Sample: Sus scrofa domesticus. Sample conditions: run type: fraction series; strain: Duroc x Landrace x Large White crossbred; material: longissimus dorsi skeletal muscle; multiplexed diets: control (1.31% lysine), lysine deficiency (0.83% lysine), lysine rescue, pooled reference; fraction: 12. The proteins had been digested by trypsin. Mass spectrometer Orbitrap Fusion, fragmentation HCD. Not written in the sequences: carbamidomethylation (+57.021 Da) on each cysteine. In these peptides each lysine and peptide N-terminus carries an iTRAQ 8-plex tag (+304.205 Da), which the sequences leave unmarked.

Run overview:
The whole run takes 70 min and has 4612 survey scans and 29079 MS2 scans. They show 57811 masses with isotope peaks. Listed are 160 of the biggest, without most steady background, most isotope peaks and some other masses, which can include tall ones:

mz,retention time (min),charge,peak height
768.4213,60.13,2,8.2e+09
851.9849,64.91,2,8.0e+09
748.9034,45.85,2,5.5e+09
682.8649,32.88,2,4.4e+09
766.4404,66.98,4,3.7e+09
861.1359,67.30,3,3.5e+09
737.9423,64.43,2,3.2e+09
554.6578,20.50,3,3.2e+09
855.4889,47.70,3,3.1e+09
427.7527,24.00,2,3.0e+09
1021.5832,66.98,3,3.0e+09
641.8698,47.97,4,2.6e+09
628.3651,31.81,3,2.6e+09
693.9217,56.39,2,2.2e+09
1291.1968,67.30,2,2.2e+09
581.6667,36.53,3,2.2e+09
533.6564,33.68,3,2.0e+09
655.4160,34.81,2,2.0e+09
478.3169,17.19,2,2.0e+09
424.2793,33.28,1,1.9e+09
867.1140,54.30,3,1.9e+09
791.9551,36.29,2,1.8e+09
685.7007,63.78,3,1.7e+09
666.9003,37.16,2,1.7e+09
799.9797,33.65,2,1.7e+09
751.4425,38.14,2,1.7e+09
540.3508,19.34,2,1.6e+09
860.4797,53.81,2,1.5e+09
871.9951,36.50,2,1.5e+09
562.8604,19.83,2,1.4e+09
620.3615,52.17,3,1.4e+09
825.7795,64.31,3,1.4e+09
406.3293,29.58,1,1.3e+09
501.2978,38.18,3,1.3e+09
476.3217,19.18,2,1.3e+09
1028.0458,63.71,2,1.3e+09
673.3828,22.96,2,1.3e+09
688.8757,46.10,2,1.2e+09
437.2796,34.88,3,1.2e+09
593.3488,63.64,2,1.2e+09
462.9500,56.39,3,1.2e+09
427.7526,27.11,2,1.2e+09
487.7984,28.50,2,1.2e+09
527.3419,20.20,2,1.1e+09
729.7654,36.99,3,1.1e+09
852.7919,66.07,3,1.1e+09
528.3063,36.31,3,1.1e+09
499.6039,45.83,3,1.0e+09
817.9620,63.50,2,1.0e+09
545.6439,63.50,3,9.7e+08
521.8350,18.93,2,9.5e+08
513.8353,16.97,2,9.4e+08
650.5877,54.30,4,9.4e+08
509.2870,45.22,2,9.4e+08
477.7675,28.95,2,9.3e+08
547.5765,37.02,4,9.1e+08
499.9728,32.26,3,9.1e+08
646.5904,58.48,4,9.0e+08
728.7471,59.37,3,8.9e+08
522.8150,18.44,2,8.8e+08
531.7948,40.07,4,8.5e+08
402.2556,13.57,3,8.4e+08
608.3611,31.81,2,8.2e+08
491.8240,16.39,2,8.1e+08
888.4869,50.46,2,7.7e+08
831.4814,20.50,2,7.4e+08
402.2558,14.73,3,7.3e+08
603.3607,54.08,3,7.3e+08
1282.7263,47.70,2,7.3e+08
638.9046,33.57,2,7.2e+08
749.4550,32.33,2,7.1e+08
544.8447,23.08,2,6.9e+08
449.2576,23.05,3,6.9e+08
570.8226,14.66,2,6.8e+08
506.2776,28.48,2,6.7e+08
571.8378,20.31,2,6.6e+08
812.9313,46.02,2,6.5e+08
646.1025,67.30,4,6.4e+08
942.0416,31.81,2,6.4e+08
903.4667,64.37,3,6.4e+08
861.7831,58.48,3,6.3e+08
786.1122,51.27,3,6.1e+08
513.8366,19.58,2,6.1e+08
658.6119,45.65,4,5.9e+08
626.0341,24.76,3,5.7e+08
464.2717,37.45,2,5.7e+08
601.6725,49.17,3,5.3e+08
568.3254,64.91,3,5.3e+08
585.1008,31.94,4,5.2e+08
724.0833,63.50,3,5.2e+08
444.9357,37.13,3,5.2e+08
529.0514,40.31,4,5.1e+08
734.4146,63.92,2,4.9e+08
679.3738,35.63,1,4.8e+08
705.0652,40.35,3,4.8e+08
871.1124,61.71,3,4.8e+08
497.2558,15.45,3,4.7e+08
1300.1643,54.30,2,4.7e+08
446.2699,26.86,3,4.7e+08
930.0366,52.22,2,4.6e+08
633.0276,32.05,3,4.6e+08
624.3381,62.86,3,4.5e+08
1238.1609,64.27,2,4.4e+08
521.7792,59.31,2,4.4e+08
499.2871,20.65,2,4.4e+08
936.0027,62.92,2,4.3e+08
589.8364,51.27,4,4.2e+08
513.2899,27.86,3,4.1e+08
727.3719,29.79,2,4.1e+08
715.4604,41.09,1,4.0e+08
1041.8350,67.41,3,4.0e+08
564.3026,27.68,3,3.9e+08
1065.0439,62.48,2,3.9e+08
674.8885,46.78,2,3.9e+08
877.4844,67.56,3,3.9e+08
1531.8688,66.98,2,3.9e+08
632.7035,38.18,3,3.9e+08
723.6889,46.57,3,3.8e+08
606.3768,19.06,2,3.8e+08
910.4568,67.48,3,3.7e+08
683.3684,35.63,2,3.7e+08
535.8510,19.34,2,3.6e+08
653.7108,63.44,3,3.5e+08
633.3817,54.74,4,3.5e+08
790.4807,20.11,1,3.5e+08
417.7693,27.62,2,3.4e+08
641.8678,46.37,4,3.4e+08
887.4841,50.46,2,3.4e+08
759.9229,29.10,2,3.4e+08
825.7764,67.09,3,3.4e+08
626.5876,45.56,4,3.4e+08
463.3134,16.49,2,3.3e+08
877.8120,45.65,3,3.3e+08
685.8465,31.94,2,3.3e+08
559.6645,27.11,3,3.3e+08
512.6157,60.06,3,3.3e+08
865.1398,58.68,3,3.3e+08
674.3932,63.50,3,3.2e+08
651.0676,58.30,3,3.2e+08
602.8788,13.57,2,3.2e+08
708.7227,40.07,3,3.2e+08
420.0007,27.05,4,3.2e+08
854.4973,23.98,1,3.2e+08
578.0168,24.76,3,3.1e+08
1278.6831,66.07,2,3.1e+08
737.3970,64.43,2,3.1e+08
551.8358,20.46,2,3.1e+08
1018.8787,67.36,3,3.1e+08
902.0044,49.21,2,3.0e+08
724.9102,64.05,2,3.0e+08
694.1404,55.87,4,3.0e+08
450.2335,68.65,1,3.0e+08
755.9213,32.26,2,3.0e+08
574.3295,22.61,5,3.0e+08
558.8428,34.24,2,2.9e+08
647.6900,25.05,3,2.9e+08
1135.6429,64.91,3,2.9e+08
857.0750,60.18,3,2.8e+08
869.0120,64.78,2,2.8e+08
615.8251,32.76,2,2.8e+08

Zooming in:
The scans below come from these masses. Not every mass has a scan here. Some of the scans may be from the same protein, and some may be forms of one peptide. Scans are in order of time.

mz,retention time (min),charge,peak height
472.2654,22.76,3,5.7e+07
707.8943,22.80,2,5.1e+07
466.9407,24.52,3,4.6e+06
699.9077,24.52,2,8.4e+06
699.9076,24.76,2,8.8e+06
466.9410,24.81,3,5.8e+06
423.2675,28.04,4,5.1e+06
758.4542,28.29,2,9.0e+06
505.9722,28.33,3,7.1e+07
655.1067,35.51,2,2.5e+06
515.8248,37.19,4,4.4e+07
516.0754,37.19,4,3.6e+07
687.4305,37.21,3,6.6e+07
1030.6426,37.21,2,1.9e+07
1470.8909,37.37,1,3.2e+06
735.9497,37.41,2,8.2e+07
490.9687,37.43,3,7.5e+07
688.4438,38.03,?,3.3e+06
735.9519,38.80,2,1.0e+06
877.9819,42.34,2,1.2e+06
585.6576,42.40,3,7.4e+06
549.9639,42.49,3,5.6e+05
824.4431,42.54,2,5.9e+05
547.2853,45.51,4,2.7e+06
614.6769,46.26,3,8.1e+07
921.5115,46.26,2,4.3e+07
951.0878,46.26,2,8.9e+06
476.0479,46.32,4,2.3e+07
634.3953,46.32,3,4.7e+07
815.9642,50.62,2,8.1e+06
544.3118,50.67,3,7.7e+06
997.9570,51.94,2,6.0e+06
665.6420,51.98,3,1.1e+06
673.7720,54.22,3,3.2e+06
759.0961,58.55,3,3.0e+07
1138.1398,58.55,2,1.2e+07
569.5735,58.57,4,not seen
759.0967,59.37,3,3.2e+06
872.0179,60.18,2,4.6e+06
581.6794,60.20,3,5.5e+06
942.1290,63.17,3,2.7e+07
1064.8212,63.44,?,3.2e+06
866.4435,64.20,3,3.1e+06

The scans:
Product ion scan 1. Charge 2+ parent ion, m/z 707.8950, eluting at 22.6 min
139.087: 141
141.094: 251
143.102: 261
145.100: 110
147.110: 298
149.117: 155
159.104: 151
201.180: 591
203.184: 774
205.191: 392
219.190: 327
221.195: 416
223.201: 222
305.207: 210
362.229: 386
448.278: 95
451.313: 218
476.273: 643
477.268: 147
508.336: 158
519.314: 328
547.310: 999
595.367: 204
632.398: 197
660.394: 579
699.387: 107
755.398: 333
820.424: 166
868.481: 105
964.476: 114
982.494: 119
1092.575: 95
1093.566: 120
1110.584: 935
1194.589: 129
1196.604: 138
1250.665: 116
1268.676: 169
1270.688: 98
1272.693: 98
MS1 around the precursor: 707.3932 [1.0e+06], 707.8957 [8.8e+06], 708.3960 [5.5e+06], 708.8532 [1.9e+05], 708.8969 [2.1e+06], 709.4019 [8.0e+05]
Sequence: GNAICSGK
Conf.: confident, 99%
Source protein: a variant or close relative of Titin (A0A480SN35)
Interpreted peaks: {"b1+": 362.229, "a2+": 448.278, "y1+": 451.313, "b2+": 476.273, "y2+": 508.336, "a3+": 519.314, "b3+": 547.310, "y3+": 595.367, "a4+": 632.398, "b4+": 660.394, "p-NH3++": 699.387, "y4+": 755.398, "b5+": 820.424, "y5+": 868.481, "b7+": 964.476}

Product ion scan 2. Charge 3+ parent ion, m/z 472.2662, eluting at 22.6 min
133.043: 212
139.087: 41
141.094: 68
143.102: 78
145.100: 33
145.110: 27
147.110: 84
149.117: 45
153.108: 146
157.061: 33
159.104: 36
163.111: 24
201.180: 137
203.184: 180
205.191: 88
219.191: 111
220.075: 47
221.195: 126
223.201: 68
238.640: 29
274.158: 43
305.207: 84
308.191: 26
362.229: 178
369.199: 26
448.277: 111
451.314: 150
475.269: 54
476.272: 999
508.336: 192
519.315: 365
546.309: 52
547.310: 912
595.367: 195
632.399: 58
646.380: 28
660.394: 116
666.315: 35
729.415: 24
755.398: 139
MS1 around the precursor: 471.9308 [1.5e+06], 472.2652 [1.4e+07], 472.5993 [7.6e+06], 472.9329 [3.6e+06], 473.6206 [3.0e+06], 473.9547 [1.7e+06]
The same neutral mass as scan 1, in a different charge state and at about the same time. Shared peaks include scan 1's b1+, b2+, b3+, b4+, y1+, y2+, y3+ and y4+.
Sequence: GNAICSGK
Conf.: confident, 99%
Source protein: a variant or close relative of Titin (A0A480SN35)
Interpreted peaks: {"imm. C(cam)": 133.043, "whole tag": 305.207, "b1+": 362.229, "y4-H2O++": 369.199, "a2+": 448.277, "y1+": 451.314, "b2+": 476.272, "y2+": 508.336, "a3+": 519.315, "b3+": 547.310, "y3+": 595.367, "a4+": 632.399, "b4+": 660.394, "y4+": 755.398}

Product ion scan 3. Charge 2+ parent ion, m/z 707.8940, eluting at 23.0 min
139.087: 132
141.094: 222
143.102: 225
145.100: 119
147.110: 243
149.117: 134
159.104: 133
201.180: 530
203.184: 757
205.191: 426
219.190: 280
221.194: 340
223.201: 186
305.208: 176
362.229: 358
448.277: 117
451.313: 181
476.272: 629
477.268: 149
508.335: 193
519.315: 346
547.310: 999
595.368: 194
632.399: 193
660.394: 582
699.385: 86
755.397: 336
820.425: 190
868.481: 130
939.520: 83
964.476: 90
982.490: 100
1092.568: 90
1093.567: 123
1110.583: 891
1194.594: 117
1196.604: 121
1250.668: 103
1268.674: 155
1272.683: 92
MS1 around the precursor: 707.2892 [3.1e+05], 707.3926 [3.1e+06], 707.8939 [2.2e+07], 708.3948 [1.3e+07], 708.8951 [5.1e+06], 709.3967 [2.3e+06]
Same precursor as scan 1 and at about the same time. The peaks in common include scan 1's b4+, b5+, b7+, y1+, y2+, y3+, y4+ and y5+.
Sequence: GNAICSGK
Conf.: confident, 99%
Source protein: a variant or close relative of Titin (A0A480SN35)
Interpreted peaks: {"b1+": 362.229, "a2+": 448.277, "y1+": 451.313, "b2+": 476.272, "y2+": 508.335, "a3+": 519.315, "b3+": 547.310, "y3+": 595.368, "a4+": 632.399, "b4+": 660.394, "p-NH3++": 699.385, "y4+": 755.397, "b5+": 820.425, "y5+": 868.481, "y6+": 939.520, "b7+": 964.476}

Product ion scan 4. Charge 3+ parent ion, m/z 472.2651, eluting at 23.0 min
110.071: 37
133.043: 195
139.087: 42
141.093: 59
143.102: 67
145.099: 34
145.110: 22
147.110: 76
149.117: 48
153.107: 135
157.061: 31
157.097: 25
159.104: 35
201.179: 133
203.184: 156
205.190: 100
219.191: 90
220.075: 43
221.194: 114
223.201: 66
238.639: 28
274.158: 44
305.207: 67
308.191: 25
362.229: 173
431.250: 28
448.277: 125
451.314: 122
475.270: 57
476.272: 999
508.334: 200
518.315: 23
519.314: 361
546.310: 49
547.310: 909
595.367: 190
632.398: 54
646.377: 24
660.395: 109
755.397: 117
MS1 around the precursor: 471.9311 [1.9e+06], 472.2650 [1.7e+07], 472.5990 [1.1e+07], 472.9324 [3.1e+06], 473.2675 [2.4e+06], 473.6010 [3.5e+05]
Same neutral mass as scan 3, at another charge and at about the same time. Shared peaks include scan 3's b1+, b2+, b3+, b4+, y1+, y2+, y3+ and y4+.
Sequence: GNAICSGK
Conf.: confident, 99%
Source protein: a variant or close relative of Titin (A0A480SN35)
Interpreted peaks: {"imm. C(cam)": 133.043, "whole tag": 305.207, "b1+": 362.229, "a2+": 448.277, "y1+": 451.314, "b2+": 476.272, "y2+": 508.334, "a3+": 519.314, "b3+": 547.310, "y3+": 595.367, "a4+": 632.398, "b4+": 660.395, "y4+": 755.397}

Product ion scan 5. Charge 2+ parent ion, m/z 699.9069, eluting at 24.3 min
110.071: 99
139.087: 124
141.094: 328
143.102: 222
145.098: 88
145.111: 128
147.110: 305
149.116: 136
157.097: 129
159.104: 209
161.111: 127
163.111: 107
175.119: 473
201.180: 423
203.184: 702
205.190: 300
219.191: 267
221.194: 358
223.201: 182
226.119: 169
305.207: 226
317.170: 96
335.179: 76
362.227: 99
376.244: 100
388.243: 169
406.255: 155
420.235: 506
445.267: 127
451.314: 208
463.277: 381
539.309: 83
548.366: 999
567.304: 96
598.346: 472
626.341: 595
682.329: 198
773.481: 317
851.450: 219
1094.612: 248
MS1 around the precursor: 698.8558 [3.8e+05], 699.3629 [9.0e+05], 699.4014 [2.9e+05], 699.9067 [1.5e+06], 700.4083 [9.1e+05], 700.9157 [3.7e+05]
Sequence: TGYPQPK
Conf.: confident, 98%
Source protein: a variant or close relative of Titin (A0A480SN35)
Interpreted peaks: {"b1+": 406.255, "b2-H2O+": 445.267, "y1+": 451.314, "b2+": 463.277, "y2+": 548.366, "a3+": 598.346, "b3+": 626.341, "y4+": 773.481, "b5+": 851.450}

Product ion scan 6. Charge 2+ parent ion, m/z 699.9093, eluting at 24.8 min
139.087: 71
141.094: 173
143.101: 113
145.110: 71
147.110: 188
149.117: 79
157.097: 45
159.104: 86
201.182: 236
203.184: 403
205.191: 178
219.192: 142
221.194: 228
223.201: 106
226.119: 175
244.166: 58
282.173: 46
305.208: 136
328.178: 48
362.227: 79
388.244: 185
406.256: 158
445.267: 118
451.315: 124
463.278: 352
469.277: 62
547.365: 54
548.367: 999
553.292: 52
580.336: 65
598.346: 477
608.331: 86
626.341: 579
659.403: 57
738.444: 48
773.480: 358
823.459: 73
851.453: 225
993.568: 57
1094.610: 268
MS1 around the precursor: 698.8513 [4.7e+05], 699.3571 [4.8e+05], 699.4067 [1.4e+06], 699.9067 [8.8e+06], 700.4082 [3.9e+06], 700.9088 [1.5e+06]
The same precursor as scan 5 and at about the same time. Shared peaks include that scan's b1+, b2+, b3+, b5+, y1+, y2+ and y4+.
Sequence: TGYPQPK
Conf.: confident, 98%
Source protein: a variant or close relative of Titin (A0A480SN35)
Interpreted peaks: {"internal PQ": 226.119, "whole tag": 305.208, "b1+": 406.256, "b2-H2O+": 445.267, "y1+": 451.315, "b2+": 463.278, "y2+": 548.367, "a3+": 598.346, "b3-H2O+": 608.331, "b3+": 626.341, "y3-NH3+": 659.403, "y4+": 773.480, "a5+": 823.459, "b5+": 851.453, "y6+": 993.568}

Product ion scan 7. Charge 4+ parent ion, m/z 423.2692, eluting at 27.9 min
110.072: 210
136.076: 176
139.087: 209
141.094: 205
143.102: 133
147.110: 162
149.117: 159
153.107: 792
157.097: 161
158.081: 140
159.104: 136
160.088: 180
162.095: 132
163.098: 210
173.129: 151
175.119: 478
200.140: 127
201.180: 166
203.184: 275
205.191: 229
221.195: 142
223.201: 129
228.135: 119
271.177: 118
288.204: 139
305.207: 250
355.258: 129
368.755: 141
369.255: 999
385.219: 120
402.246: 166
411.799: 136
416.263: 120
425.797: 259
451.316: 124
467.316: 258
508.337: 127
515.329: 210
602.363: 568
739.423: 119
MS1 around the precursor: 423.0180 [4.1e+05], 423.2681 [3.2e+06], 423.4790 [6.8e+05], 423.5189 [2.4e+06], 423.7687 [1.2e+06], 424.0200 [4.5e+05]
Sequence: KLTHSLNIR
Conf.: confident, 99%
Source protein: a variant or close relative of Titin (A0A480SN35)
Interpreted peaks: {"imm. H": 110.072, "y1+": 175.119, "internal LN-CO": 200.140, "internal LN": 228.135, "y2-NH3+": 271.177, "y2+": 288.204, "y3-NH3+": 385.219, "y3+": 402.246, "b2++": 425.797, "b3-H2O++": 467.316, "y4+": 515.329, "y5+": 602.363, "y6+": 739.423}

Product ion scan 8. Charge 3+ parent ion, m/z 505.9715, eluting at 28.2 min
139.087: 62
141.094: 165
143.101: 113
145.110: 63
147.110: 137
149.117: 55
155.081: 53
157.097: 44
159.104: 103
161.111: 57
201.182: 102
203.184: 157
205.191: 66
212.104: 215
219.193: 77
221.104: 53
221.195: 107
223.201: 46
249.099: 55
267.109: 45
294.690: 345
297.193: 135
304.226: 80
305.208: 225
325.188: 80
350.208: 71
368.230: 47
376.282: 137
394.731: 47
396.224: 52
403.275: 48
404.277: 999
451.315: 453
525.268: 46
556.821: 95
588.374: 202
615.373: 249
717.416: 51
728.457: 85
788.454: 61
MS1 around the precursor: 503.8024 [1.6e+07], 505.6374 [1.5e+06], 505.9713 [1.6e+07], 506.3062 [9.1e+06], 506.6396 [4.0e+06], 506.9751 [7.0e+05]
Sequence: VPGGLAEHK
Conf.: confident, 99%
Source protein: Decorin (DCN, Q9XSD9)
Interpreted peaks: {"internal PG": 155.081, "internal PGG": 212.104, "internal EH-H2O": 249.099, "internal EH": 267.109, "y2++": 294.690, "internal PGGL": 325.188, "y3-H2O++": 350.208, "a1+": 376.282, "y4++": 394.731, "internal PGGLA": 396.224, "b1+": 404.277, "y1+": 451.315, "y8++": 556.821, "y2+": 588.374, "b4+": 615.373, "y3+": 717.416, "b5+": 728.457, "y4+": 788.454}

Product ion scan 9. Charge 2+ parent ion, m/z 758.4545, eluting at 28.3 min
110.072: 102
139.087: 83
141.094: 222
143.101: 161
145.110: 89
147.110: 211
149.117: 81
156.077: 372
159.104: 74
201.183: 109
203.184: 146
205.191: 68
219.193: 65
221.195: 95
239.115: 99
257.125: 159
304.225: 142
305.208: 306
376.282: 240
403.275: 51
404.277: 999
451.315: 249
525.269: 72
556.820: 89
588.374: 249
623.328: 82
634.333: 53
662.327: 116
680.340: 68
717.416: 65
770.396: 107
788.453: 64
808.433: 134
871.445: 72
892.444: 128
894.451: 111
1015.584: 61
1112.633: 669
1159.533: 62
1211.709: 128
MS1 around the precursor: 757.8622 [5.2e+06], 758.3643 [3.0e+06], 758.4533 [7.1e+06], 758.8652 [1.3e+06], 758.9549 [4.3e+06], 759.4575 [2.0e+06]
The same neutral mass as scan 8, at another charge and at about the same time. Recurring here: that scan's b1+, y1+, y2+, y3+, y4+ and y8++.
Sequence: VPGGLAEHK
Conf.: confident, 99%
Source protein: Decorin (DCN, Q9XSD9)
Interpreted peaks: {"imm. H": 110.072, "a1+": 376.282, "b1+": 404.277, "y1+": 451.315, "y8++": 556.820, "y2+": 588.374, "y3+": 717.416, "y4+": 788.453, "y7+": 1015.584, "y8+": 1112.633}

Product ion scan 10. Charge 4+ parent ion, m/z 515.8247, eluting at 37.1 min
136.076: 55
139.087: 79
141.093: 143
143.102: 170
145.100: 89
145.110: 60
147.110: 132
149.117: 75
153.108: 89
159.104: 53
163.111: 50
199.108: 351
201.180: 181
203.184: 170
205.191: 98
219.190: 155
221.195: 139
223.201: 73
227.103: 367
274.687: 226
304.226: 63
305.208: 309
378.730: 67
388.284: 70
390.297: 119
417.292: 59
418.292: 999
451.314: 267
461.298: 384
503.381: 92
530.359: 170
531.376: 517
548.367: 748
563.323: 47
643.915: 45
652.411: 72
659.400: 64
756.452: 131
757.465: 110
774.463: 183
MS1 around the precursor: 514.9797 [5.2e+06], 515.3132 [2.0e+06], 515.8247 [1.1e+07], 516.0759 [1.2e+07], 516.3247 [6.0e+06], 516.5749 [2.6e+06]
Sequence: LLPEPKPEPK
Conf.: confident, 99%
Source protein: a variant or close relative of Titin (A0A480SN35)
Interpreted peaks: {"internal PE-CO": 199.108, "internal PE": 227.103, "y2++": 274.687, "whole tag": 305.208, "y4-H2O++": 378.730, "a1+": 390.297, "b1+": 418.292, "y1+": 451.314, "a2+": 503.381, "y2-H2O+": 530.359, "b2+": 531.376, "y2+": 548.367, "b6++": 643.915, "y6++": 652.411, "y3-H2O+": 659.400, "y4-H2O+": 756.452, "b4+": 757.465, "y4+": 774.463}

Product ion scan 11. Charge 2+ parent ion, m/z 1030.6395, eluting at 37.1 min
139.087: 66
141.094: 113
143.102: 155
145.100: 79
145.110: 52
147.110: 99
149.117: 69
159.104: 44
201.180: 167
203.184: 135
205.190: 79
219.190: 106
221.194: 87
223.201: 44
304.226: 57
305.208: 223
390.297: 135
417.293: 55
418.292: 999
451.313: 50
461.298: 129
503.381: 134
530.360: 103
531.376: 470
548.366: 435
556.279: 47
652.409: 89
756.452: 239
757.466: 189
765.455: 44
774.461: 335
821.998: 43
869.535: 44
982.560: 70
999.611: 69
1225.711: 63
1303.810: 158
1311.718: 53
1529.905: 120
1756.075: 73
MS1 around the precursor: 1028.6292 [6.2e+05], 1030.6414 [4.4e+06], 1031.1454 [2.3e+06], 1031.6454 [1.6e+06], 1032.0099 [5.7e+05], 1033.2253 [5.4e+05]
The same neutral mass as scan 10, at another charge and at about the same time. Recurring here: scan 10's b1+, b2+, b4+, y1+, y2+, y4+ and y6++.
Sequence: LLPEPKPEPK
Conf.: confident, 99%
Source protein: a variant or close relative of Titin (A0A480SN35)
Interpreted peaks: {"whole tag": 305.208, "a1+": 390.297, "b1+": 418.292, "y1+": 451.313, "a2+": 503.381, "y2-H2O+": 530.360, "b2+": 531.376, "y2+": 548.366, "y6++": 652.409, "y4-H2O+": 756.452, "b4+": 757.466, "y8++": 765.455, "y4+": 774.461, "y9++": 821.998, "y6+": 1303.810, "y8+": 1529.905}

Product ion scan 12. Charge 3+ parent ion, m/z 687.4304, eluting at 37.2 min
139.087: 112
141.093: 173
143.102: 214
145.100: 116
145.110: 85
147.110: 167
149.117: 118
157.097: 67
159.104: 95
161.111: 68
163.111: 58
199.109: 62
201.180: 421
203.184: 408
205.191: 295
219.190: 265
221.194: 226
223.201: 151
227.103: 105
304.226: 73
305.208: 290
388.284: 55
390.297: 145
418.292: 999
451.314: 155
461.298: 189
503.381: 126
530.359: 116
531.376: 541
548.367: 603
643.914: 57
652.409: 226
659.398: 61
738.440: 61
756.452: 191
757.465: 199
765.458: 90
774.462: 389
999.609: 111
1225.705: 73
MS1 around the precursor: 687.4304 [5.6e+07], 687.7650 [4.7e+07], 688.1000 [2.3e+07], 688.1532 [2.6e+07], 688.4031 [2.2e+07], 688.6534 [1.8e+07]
Same neutral mass as scan 10, in a different charge state and at about the same time. Shared peaks include that scan's b1+, b2+, b4+, b6++, y1+, y2+, y4+ and y6++.
Sequence: LLPEPKPEPK
Conf.: confident, 99%
Source protein: a variant or close relative of Titin (A0A480SN35)
Interpreted peaks: {"internal PE": 227.103, "whole tag": 305.208, "a1+": 390.297, "b1+": 418.292, "y1+": 451.314, "a2+": 503.381, "y2-H2O+": 530.359, "b2+": 531.376, "y2+": 548.367, "b6++": 643.914, "y6++": 652.409, "y3-H2O+": 659.398, "y4-H2O+": 756.452, "b4+": 757.465, "y8++": 765.458, "y4+": 774.462}

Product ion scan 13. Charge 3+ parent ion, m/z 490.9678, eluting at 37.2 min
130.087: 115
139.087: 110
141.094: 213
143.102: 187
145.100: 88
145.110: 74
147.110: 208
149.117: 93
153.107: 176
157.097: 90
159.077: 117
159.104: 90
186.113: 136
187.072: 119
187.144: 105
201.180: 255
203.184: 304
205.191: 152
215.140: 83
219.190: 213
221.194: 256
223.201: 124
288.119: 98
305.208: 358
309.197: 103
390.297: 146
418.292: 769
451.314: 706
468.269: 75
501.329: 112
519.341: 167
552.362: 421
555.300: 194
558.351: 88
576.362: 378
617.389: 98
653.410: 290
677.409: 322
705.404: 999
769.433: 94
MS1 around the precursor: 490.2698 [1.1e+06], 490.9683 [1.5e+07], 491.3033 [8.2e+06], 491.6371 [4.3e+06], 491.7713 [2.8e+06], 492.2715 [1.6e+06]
Sequence: ITGEITTK
Conf.: confident, 99%
Source protein: a variant or close relative of Titin (A0A480SN35)
Interpreted peaks: {"internal TG": 159.077, "internal GE": 187.072, "internal IT-CO": 187.144, "internal IT": 215.140, "internal TGE": 288.119, "a1+": 390.297, "b1+": 418.292, "y1+": 451.314, "y6-NH3++": 468.269, "b2-H2O+": 501.329, "b2+": 519.341, "y2+": 552.362, "b3-H2O+": 558.351, "b3+": 576.362, "y3+": 653.410, "a4+": 677.409, "b4+": 705.404}

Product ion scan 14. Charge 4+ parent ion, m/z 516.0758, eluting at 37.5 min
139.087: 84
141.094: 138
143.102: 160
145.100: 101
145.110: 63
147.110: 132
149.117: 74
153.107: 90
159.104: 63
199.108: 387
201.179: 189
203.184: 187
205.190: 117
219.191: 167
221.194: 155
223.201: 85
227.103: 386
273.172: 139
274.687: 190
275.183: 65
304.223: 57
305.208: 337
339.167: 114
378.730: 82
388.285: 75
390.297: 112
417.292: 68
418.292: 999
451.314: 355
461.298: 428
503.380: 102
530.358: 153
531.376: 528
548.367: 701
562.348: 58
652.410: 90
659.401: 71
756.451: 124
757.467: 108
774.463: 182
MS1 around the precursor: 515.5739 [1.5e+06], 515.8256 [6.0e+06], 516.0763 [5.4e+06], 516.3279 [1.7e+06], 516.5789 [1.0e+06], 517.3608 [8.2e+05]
Sequence: LLPEPKPEPK selected as M+1
Conf.: confident, 99%
Source protein: a variant or close relative of Titin (A0A480SN35)
Interpreted peaks: {"internal PE": 227.103, "y2++": 274.687, "whole tag": 305.208, "y4-H2O++": 378.730, "a1+": 390.297, "b1+": 418.292, "y1+": 451.314, "a2+": 503.380, "y2-H2O+": 530.358, "b2+": 531.376, "y2+": 548.367, "y6++": 652.410, "y3-H2O+": 659.401, "y4-H2O+": 756.451, "b4+": 757.467, "y4+": 774.463}

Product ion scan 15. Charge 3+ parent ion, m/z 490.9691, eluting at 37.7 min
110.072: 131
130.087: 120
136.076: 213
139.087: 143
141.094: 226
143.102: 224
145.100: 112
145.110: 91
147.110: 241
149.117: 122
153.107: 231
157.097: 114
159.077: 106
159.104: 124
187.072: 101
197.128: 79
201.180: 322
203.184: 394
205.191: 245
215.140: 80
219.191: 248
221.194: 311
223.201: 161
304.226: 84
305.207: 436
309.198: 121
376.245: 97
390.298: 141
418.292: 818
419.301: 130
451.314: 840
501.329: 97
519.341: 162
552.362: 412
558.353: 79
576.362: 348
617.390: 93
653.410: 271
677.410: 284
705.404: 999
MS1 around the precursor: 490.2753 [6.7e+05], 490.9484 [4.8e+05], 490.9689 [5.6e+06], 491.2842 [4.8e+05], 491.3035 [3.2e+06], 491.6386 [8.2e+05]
Same precursor as scan 13 and at about the same time. Shared peaks include that scan's b1+, b2+, b3+, b4+, y1+, y2+ and y3+.
Sequence: ITGEITTK
Conf.: confident, 99%
Source protein: a variant or close relative of Titin (A0A480SN35)
Interpreted peaks: {"internal TG": 159.077, "internal GE": 187.072, "internal IT-H2O": 197.128, "internal IT": 215.140, "a1+": 390.298, "b1+": 418.292, "y1+": 451.314, "b2-H2O+": 501.329, "b2+": 519.341, "y2+": 552.362, "b3-H2O+": 558.353, "b3+": 576.362, "y3+": 653.410, "a4+": 677.410, "b4+": 705.404}

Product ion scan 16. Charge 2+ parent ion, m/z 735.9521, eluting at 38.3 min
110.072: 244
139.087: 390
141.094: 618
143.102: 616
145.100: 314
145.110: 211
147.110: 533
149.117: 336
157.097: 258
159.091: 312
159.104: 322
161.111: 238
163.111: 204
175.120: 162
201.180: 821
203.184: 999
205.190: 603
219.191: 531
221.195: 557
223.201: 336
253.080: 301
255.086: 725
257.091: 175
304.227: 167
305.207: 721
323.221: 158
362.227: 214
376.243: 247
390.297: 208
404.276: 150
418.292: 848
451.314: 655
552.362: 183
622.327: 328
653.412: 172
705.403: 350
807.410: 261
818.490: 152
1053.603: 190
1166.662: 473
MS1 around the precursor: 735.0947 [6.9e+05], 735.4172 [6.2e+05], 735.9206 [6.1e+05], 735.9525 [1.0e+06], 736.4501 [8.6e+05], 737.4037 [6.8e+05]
Same neutral mass as scan 15, at another charge. The peaks in common include scan 15's b1+, b4+, y1+, y2+ and y3+.
Sequence: ITGEITTK
Conf.: confident, 99%
Source protein: a variant or close relative of Titin (A0A480SN35)
Interpreted peaks: {"a1+": 390.297, "b1+": 418.292, "y1+": 451.314, "y2+": 552.362, "y3+": 653.412, "b4+": 705.403, "b5+": 818.490, "y7+": 1053.603}

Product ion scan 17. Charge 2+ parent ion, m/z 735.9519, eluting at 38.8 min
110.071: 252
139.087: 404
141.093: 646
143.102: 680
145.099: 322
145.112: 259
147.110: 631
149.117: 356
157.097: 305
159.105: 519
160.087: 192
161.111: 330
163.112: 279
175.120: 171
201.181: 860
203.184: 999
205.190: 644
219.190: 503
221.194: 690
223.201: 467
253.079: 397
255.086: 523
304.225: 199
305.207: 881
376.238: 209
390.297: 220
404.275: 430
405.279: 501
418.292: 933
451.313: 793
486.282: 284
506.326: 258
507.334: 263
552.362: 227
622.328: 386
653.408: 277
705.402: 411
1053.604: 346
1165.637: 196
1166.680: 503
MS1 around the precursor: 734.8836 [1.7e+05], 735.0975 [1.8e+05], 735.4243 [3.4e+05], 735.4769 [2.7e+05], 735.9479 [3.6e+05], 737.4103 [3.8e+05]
The same precursor as scan 16 and at about the same time. Recurring here: that scan's b1+, b4+, y1+, y2+, y3+ and y7+.
Sequence: ITGEITTK
Conf.: confident, 99%
Source protein: a variant or close relative of Titin (A0A480SN35)
Interpreted peaks: {"whole tag": 305.207, "a1+": 390.297, "b1+": 418.292, "y1+": 451.313, "y2+": 552.362, "y3+": 653.408, "b4+": 705.402, "y7+": 1053.604}

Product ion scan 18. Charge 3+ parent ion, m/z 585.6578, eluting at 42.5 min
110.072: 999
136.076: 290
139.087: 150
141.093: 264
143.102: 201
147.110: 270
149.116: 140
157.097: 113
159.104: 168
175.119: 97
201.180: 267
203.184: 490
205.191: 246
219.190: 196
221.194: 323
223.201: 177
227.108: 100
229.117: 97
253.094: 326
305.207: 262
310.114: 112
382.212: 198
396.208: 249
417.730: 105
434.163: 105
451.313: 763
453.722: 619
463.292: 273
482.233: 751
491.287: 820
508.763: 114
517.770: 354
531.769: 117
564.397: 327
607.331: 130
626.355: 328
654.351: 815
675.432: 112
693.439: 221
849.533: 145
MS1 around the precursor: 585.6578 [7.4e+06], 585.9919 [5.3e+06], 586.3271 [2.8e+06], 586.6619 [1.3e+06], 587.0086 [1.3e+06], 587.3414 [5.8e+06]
Sequence: WYHN(+0.98)GVELK
Conf.: confident, 99%
Source protein: a variant or close relative of Titin (A0A480SN35)
Interpreted peaks: {"imm. H": 110.072, "imm. Y": 136.076, "internal GV": 157.097, "internal VE": 229.117, "internal HN(+0.98)": 253.094, "internal HN(+0.98)G": 310.114, "b3++": 396.208, "y1+": 451.313, "b4++": 453.722, "a1+": 463.292, "b5++": 482.233, "b1+": 491.287, "b6++": 531.769, "y2+": 564.397, "a2+": 626.355, "b2+": 654.351, "y3-H2O+": 675.432, "y3+": 693.439, "y5+": 849.533}

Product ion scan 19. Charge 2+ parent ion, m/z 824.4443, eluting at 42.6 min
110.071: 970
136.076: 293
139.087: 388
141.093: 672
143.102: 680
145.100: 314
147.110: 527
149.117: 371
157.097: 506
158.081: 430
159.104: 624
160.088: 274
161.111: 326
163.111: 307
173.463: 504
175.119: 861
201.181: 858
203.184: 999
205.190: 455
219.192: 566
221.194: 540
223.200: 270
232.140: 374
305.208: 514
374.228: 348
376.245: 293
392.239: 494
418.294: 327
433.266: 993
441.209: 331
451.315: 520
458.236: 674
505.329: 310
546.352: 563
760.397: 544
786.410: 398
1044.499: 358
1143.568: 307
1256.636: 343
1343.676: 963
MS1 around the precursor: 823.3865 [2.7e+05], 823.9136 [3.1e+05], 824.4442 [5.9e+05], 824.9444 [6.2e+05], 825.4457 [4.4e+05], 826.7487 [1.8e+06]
Sequence: SLVEESQLPEGR
Conf.: confident, 99%
Source protein: a variant or close relative of Titin (A0A480SN35)
Interpreted peaks: {"y1+": 175.119, "y2+": 232.140, "y4-NH3+": 441.209, "y4+": 458.236, "b2+": 505.329, "y7+": 786.410, "y9+": 1044.499, "y10+": 1143.568, "y11+": 1256.636}

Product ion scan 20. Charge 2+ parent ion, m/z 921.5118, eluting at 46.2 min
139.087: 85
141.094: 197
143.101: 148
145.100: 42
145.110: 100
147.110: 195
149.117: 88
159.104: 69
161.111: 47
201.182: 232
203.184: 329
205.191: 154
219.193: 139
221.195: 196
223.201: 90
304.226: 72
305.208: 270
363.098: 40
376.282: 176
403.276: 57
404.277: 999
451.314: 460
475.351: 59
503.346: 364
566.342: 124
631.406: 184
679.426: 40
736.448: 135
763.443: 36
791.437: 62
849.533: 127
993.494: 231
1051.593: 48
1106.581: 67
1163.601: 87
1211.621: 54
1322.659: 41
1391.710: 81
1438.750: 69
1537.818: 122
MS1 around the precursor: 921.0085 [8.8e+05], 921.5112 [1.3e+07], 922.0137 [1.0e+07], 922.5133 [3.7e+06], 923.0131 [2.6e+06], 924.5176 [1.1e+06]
Sequence: VVQCSDLGLDK
Conf.: confident, 99%
Source protein: Decorin (DCN, Q9XSD9)
Interpreted peaks: {"internal CSD": 363.098, "a1+": 376.282, "b1+": 404.277, "y1+": 451.314, "a2+": 475.351, "b2+": 503.346, "y2+": 566.342, "b3+": 631.406, "y3+": 679.426, "y4+": 736.448, "a4+": 763.443, "b4+": 791.437, "y5+": 849.533, "b6+": 993.494, "y7+": 1051.593, "b7+": 1106.581, "b8+": 1163.601, "y8+": 1211.621, "y9-NH3+": 1322.659, "b10+": 1391.710, "y10+": 1438.750}

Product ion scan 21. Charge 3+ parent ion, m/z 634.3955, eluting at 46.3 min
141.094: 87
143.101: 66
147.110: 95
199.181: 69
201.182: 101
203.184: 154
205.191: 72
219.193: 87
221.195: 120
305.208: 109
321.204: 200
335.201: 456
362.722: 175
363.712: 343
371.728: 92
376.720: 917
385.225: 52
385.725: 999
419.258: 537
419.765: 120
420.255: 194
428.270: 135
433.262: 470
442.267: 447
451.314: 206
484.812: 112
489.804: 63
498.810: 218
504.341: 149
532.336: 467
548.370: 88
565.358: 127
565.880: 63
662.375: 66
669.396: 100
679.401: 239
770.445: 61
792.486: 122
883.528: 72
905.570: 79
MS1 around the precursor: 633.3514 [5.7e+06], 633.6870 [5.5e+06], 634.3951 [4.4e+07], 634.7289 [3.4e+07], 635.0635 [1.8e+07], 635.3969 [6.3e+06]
Sequence: NLHTLILINNK
Conf.: confident, 99%
Source protein: Decorin (DCN, Q9XSD9)
Interpreted peaks: {"b3++": 335.201, "b4-H2O++": 376.720, "b4++": 385.725, "b1+": 419.258, "b5-H2O++": 433.262, "b5++": 442.267, "y1+": 451.314, "b6-H2O++": 489.804, "b6++": 498.810, "a2+": 504.341, "b2+": 532.336, "y2+": 565.358, "y3-NH3+": 662.375, "b3+": 669.396, "y3+": 679.401, "b4+": 770.445, "y4+": 792.486, "b5+": 883.528, "y5+": 905.570}

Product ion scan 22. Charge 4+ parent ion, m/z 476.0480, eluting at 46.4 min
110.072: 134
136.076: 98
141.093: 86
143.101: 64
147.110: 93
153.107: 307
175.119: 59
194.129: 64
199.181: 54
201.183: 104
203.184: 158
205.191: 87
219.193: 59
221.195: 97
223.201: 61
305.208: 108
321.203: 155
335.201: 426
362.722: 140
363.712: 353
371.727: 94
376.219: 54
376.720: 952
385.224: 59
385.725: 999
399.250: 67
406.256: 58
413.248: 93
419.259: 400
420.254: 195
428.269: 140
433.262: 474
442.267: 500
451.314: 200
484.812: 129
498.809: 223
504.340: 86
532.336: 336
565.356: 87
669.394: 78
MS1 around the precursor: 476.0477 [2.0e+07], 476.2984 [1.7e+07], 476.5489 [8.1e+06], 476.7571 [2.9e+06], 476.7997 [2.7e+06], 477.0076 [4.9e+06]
Same neutral mass as scan 21, in a different charge state and at about the same time. The peaks in common include that scan's b2+, b3+, b3++, b4++, b5++, b6++, y1+ and y2+.
Sequence: NLHTLILINNK
Conf.: confident, 99%
Source protein: Decorin (DCN, Q9XSD9)
Interpreted peaks: {"imm. H": 110.072, "b3++": 335.201, "b4-H2O++": 376.720, "b4++": 385.725, "b1+": 419.259, "b5-H2O++": 433.262, "b5++": 442.267, "y1+": 451.314, "b6++": 498.809, "a2+": 504.340, "b2+": 532.336, "y2+": 565.356, "b3+": 669.394}

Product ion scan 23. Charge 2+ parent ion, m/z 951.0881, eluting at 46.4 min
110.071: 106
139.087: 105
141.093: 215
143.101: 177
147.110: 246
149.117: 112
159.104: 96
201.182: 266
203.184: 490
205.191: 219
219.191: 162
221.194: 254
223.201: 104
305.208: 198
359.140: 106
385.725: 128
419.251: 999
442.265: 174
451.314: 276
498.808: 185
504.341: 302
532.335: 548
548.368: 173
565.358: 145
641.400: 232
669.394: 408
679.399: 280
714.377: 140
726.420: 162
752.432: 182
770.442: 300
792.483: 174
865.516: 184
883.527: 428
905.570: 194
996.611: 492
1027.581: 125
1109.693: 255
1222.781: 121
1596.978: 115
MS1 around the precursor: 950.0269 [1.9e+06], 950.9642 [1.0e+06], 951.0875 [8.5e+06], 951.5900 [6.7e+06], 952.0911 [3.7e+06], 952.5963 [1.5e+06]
Same neutral mass as scan 22, in a different charge state and at about the same time. Recurring here: that scan's b1+, b2+, b3+, b5++, b6++, y1+ and y2+.
Sequence: NLHTLILINNK
Conf.: confident, 99%
Source protein: Decorin (DCN, Q9XSD9)
Interpreted peaks: {"imm. H": 110.071, "b1+": 419.251, "b5++": 442.265, "y1+": 451.314, "b6++": 498.808, "a2+": 504.341, "b2+": 532.335, "y2+": 565.358, "a3+": 641.400, "b3+": 669.394, "y3+": 679.399, "b4-H2O+": 752.432, "b4+": 770.442, "y4+": 792.483, "b5-H2O+": 865.516, "b5+": 883.527, "y5+": 905.570, "b6+": 996.611, "b7+": 1109.693, "b8+": 1222.781}

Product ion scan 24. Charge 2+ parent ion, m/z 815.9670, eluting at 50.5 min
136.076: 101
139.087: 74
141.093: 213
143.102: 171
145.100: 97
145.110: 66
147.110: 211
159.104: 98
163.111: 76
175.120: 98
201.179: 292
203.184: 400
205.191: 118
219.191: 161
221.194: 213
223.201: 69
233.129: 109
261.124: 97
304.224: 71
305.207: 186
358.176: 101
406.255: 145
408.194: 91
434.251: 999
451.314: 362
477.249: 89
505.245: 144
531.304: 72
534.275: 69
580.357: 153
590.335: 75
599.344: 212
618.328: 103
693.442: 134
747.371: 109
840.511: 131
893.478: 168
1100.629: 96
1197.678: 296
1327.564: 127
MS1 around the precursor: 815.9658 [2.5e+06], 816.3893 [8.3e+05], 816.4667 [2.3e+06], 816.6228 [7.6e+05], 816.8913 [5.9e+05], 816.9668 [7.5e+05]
Sequence: EPPYFLEK
Conf.: confident, 99%
Source protein: Titin (A0A480SN35)
Interpreted peaks: {"imm. Y": 136.076, "internal PY-CO": 233.129, "internal PY": 261.124, "internal PPY": 358.176, "a1+": 406.255, "b1+": 434.251, "y1+": 451.314, "internal PPYF": 505.245, "b2+": 531.304, "y2+": 580.357, "y7-H2O++": 590.335, "y7++": 599.344, "internal PPYFL": 618.328, "y3+": 693.442, "internal PPYFLE": 747.371, "y4+": 840.511, "y6+": 1100.629, "y7+": 1197.678}

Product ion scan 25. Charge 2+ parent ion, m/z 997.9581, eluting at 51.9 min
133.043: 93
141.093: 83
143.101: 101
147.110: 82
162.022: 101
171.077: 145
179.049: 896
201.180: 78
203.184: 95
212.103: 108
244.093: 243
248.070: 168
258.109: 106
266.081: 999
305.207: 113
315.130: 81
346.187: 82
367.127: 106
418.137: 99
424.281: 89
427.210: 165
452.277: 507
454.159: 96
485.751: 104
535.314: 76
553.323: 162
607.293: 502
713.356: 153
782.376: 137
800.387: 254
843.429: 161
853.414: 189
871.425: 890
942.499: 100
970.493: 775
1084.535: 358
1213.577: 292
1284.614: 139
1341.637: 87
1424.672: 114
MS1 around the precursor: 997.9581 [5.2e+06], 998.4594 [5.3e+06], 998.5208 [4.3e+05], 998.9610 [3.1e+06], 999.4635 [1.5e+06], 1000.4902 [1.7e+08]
Sequence: FTCSAVNEAGTVSTSC
Conf.: confident, 99%
Source protein: a variant or close relative of Titin (A0A480SN35)
Interpreted peaks: {"imm. C(cam)": 133.043, "y1+": 179.049, "internal NE": 244.093, "y2-H2O+": 248.070, "internal EAG": 258.109, "y2+": 266.081, "internal NEA": 315.130, "y3+": 367.127, "a1+": 424.281, "b1+": 452.277, "y4+": 454.159, "b2-H2O+": 535.314, "b2+": 553.323, "b3+": 713.356, "b4-H2O+": 782.376, "b4+": 800.387, "a5+": 843.429, "b5-H2O+": 853.414, "b5+": 871.425, "a6+": 942.499, "b6+": 970.493, "b7+": 1084.535, "b8+": 1213.577, "b9+": 1284.614, "b10+": 1341.637, "b11-H2O+": 1424.672}

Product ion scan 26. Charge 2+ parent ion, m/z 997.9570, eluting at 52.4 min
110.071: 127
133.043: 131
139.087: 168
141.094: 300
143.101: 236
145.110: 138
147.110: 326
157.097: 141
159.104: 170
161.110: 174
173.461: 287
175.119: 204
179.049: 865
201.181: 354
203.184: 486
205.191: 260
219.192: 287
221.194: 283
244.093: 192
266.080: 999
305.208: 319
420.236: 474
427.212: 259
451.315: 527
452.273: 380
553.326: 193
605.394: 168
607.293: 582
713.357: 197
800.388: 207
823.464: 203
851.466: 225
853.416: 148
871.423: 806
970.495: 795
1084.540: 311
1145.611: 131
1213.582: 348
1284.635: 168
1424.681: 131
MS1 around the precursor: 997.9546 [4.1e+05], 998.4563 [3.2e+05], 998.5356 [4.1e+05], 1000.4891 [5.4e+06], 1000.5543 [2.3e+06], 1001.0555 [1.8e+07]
Same precursor as scan 25 and at about the same time. Shared peaks include scan 25's b4+, b5+, b6+, b7+, b8+, b9+, y1+ and y2+.
Sequence: FTCSAVNEAGTVSTSC
Conf.: confident, 99%
Source protein: a variant or close relative of Titin (A0A480SN35)
Interpreted peaks: {"imm. C(cam)": 133.043, "y1+": 179.049, "internal NE": 244.093, "y2+": 266.080, "b1+": 452.273, "b2+": 553.326, "b3+": 713.357, "b4+": 800.388, "b5-H2O+": 853.416, "b5+": 871.423, "b6+": 970.495, "b7+": 1084.540, "b8+": 1213.582, "b9+": 1284.635, "b11-H2O+": 1424.681}

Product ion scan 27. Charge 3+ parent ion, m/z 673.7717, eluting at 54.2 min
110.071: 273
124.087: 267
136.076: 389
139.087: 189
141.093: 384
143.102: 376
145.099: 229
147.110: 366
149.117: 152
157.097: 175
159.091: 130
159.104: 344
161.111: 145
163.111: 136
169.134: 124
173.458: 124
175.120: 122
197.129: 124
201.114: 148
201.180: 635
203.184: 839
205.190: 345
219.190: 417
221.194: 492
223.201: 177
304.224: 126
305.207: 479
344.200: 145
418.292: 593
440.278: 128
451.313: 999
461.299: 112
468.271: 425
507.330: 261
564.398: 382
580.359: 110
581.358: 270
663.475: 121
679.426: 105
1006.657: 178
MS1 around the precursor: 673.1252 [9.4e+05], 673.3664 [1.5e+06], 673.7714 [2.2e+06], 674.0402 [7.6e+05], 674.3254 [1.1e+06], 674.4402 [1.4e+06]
Sequence: LYKPVFVLK
Conf.: confident, 99%
Source protein: a variant or close relative of Titin (A0A480SN35)
Interpreted peaks: {"imm. Y": 136.076, "b1+": 418.292, "y1+": 451.313, "b3++": 507.330, "y2+": 564.398, "b2+": 581.358, "y3+": 663.475, "y6+": 1006.657}

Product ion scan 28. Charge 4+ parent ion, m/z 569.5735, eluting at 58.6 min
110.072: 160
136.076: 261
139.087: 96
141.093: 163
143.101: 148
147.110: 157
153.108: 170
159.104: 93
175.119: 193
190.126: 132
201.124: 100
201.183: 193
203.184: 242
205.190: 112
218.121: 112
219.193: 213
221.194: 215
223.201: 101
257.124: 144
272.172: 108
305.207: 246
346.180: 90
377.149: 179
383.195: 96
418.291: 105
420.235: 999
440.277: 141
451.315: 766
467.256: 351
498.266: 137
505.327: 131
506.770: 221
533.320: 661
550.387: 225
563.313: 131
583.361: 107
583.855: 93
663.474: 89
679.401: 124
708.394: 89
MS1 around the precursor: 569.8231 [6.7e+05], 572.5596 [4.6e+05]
Sequence: DLPPDTALLDLQNNK
Conf.: probable, 90%
Source protein: Decorin (DCN, Q9XSD9)
Interpreted peaks: {"b1+": 420.235, "y1+": 451.315, "a2+": 505.327, "b2+": 533.320, "y3+": 679.401}

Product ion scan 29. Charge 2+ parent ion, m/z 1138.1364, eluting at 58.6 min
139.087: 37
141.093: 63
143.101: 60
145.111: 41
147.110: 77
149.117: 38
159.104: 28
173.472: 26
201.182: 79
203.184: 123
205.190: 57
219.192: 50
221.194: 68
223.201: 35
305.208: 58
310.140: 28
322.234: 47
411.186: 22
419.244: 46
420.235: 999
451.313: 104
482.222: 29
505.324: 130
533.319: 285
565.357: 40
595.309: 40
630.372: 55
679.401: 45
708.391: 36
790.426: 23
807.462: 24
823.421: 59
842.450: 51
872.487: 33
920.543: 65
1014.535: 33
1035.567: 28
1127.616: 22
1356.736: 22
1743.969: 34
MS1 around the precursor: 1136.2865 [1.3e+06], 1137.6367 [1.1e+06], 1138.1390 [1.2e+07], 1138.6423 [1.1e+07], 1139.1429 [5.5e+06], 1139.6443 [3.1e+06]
The same neutral mass as scan 28, in a different charge state and at about the same time. Shared peaks include that scan's b1+, b2+, y1+ and y3+.
Sequence: DLPPDTALLDLQNNK
Conf.: confident, 99%
Source protein: Decorin (DCN, Q9XSD9)
Interpreted peaks: {"internal PPD": 310.140, "internal PPDT": 411.186, "b1+": 420.235, "y1+": 451.313, "internal PPDTA": 482.222, "a2+": 505.324, "b2+": 533.319, "y2+": 565.357, "internal PPDTAL": 595.309, "b3+": 630.372, "y3+": 679.401, "y4-NH3+": 790.426, "y4+": 807.462, "b5+": 842.450, "y5+": 920.543, "b7+": 1014.535, "y6+": 1035.567, "b8+": 1127.616}

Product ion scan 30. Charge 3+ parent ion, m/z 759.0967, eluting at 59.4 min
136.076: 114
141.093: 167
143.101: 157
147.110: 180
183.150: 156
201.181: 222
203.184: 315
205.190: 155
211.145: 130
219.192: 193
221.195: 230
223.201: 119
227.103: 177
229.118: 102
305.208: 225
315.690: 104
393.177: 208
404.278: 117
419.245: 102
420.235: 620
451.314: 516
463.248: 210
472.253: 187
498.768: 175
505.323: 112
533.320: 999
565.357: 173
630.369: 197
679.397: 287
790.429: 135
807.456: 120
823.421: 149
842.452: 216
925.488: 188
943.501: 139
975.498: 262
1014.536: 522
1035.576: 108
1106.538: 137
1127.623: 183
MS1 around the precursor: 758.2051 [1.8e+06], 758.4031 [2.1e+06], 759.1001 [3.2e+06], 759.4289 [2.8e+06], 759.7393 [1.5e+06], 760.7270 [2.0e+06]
The same neutral mass as scan 28, in a different charge state. Shared peaks include that scan's b1+, b2+, y1+ and y3+.
Sequence: DLPPDTALLDLQNNK
Conf.: confident, 99%
Source protein: Decorin (DCN, Q9XSD9)
Interpreted peaks: {"internal LP-CO": 183.150, "internal LP": 211.145, "internal LD": 229.118, "whole tag": 305.208, "b1+": 420.235, "y1+": 451.314, "a2+": 505.323, "b2+": 533.320, "y2+": 565.357, "b3+": 630.369, "y3+": 679.397, "y4-NH3+": 790.429, "y4+": 807.456, "b5+": 842.452, "b6-H2O+": 925.488, "b6+": 943.501, "b7+": 1014.536, "y6+": 1035.576, "b8+": 1127.623}

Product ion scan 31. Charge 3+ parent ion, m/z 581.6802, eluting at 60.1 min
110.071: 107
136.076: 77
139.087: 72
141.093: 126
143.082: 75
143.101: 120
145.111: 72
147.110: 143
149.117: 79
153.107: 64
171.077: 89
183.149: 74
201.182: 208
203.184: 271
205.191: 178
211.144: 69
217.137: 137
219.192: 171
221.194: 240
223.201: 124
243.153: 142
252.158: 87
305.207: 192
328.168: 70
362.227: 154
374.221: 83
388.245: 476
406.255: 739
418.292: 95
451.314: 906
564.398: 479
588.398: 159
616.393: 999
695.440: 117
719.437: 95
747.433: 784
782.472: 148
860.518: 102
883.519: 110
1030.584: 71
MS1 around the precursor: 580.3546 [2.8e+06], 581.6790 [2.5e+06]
Sequence: TPIMITSMLK
Conf.: confident, 99%
Source protein: a variant or close relative of Titin (A0A480SN35)
Interpreted peaks: {"internal PI-CO": 183.149, "internal PI": 211.144, "b1+": 406.255, "y1+": 451.314, "y2+": 564.398, "a3+": 588.398, "b3+": 616.393, "y3+": 695.440, "a4+": 719.437, "b4+": 747.433, "y4+": 782.472, "b5+": 860.518, "y5+": 883.519, "b7-H2O+": 1030.584}

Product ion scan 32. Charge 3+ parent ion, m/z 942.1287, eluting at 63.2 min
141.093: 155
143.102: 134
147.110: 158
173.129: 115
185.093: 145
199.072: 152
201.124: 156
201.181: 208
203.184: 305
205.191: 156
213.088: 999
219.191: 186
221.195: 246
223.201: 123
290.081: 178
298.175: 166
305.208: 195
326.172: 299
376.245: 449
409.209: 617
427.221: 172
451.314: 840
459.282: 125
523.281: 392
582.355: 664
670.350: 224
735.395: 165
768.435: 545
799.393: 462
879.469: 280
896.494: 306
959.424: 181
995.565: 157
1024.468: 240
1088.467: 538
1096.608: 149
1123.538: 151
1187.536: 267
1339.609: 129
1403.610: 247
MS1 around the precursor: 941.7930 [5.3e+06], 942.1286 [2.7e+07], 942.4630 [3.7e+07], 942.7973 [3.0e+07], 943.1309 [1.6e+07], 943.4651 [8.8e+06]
Sequence: AM(+15.99)FECEVSEPDITVQWMK
Conf.: confident, 99%
Source protein: a variant or close relative of Titin (A0A480SN35)
Interpreted peaks: {"internal TV-CO": 173.129, "internal PD-CO": 185.093, "internal TV": 201.124, "internal PD": 213.088, "internal EC": 290.081, "internal PDI": 326.172, "b1+": 376.245, "internal PDIT": 427.221, "y1+": 451.314, "b2-CH4SO+": 459.282, "b2+": 523.281, "y2+": 582.355, "b3+": 670.350, "b4-CH4SO+": 735.395, "y3+": 768.435, "b4+": 799.393, "y4-NH3+": 879.469, "y4+": 896.494, "b5+": 959.424, "y5+": 995.565, "b6-CH4SO+": 1024.468, "b6+": 1088.467, "y6+": 1096.608, "b7-CH4SO+": 1123.538, "b7+": 1187.536, "b9-CH4SO+": 1339.609, "b9+": 1403.610}

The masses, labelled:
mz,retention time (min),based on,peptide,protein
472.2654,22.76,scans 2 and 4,GNAICSGK,a variant or close relative of Titin (A0A480SN35)
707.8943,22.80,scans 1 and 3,GNAICSGK,a variant or close relative of Titin (A0A480SN35)
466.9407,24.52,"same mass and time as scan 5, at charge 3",TGYPQPK,a variant or close relative of Titin (A0A480SN35)
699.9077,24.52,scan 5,TGYPQPK,a variant or close relative of Titin (A0A480SN35)
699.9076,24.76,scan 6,TGYPQPK,a variant or close relative of Titin (A0A480SN35)
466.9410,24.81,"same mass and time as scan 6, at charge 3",TGYPQPK,a variant or close relative of Titin (A0A480SN35)
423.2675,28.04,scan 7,KLTHSLNIR,a variant or close relative of Titin (A0A480SN35)
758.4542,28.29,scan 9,VPGGLAEHK,DCN
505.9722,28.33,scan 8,VPGGLAEHK,DCN
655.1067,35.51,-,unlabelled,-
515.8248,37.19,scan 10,LLPEPKPEPK,a variant or close relative of Titin (A0A480SN35)
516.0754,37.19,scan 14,LLPEPKPEPK selected as M+1,a variant or close relative of Titin (A0A480SN35)
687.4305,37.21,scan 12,LLPEPKPEPK,a variant or close relative of Titin (A0A480SN35)
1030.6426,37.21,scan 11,LLPEPKPEPK,a variant or close relative of Titin (A0A480SN35)
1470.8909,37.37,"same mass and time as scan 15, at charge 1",ITGEITTK,a variant or close relative of Titin (A0A480SN35)
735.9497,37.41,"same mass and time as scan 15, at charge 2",ITGEITTK,a variant or close relative of Titin (A0A480SN35)
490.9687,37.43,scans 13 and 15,ITGEITTK,a variant or close relative of Titin (A0A480SN35)
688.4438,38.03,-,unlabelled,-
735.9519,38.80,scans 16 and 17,ITGEITTK,a variant or close relative of Titin (A0A480SN35)
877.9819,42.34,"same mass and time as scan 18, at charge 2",WYHN(+0.98)GVELK,a variant or close relative of Titin (A0A480SN35)
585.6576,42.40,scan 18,WYHN(+0.98)GVELK,a variant or close relative of Titin (A0A480SN35)
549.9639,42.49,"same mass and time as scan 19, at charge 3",SLVEESQLPEGR,a variant or close relative of Titin (A0A480SN35)
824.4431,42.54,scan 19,SLVEESQLPEGR,a variant or close relative of Titin (A0A480SN35)
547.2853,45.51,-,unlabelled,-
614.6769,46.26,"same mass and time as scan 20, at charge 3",VVQCSDLGLDK,DCN
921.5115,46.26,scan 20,VVQCSDLGLDK,DCN
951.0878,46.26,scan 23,NLHTLILINNK,DCN
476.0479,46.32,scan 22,NLHTLILINNK,DCN
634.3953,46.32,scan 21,NLHTLILINNK,DCN
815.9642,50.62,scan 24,EPPYFLEK,Titin (A0A480SN35)
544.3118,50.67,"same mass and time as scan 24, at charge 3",EPPYFLEK,Titin (A0A480SN35)
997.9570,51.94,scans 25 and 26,FTCSAVNEAGTVSTSC,a variant or close relative of Titin (A0A480SN35)
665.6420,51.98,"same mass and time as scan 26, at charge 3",FTCSAVNEAGTVSTSC,a variant or close relative of Titin (A0A480SN35)
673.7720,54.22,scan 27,LYKPVFVLK,a variant or close relative of Titin (A0A480SN35)
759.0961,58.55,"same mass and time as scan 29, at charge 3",DLPPDTALLDLQNNK,DCN
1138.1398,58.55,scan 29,DLPPDTALLDLQNNK,DCN
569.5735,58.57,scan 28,DLPPDTALLDLQNNK,DCN
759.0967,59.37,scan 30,DLPPDTALLDLQNNK,DCN
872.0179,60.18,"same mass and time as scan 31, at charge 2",TPIMITSMLK,a variant or close relative of Titin (A0A480SN35)
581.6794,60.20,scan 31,TPIMITSMLK,a variant or close relative of Titin (A0A480SN35)
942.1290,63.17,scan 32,AM(+15.99)FECEVSEPDITVQWMK,a variant or close relative of Titin (A0A480SN35)
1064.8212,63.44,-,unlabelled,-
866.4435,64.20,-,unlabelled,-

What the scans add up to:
- Scans 1, 2, 3, 4, 5, 6, 7, 10, 11, 12, 13, 14, 15, 16, 17, 18, 19, 24, 25, 26, 27, 31 and 32: 12 peptides of Titin (A0A480SN35) or of its close relatives.
- Scans 8, 9, 20, 21, 22, 23, 28, 29 and 30: 4 peptides of Decorin (DCN, Q9XSD9). These scans cover residues 65-75, 79-93, 107-117 and 285-293 of its 360 residues.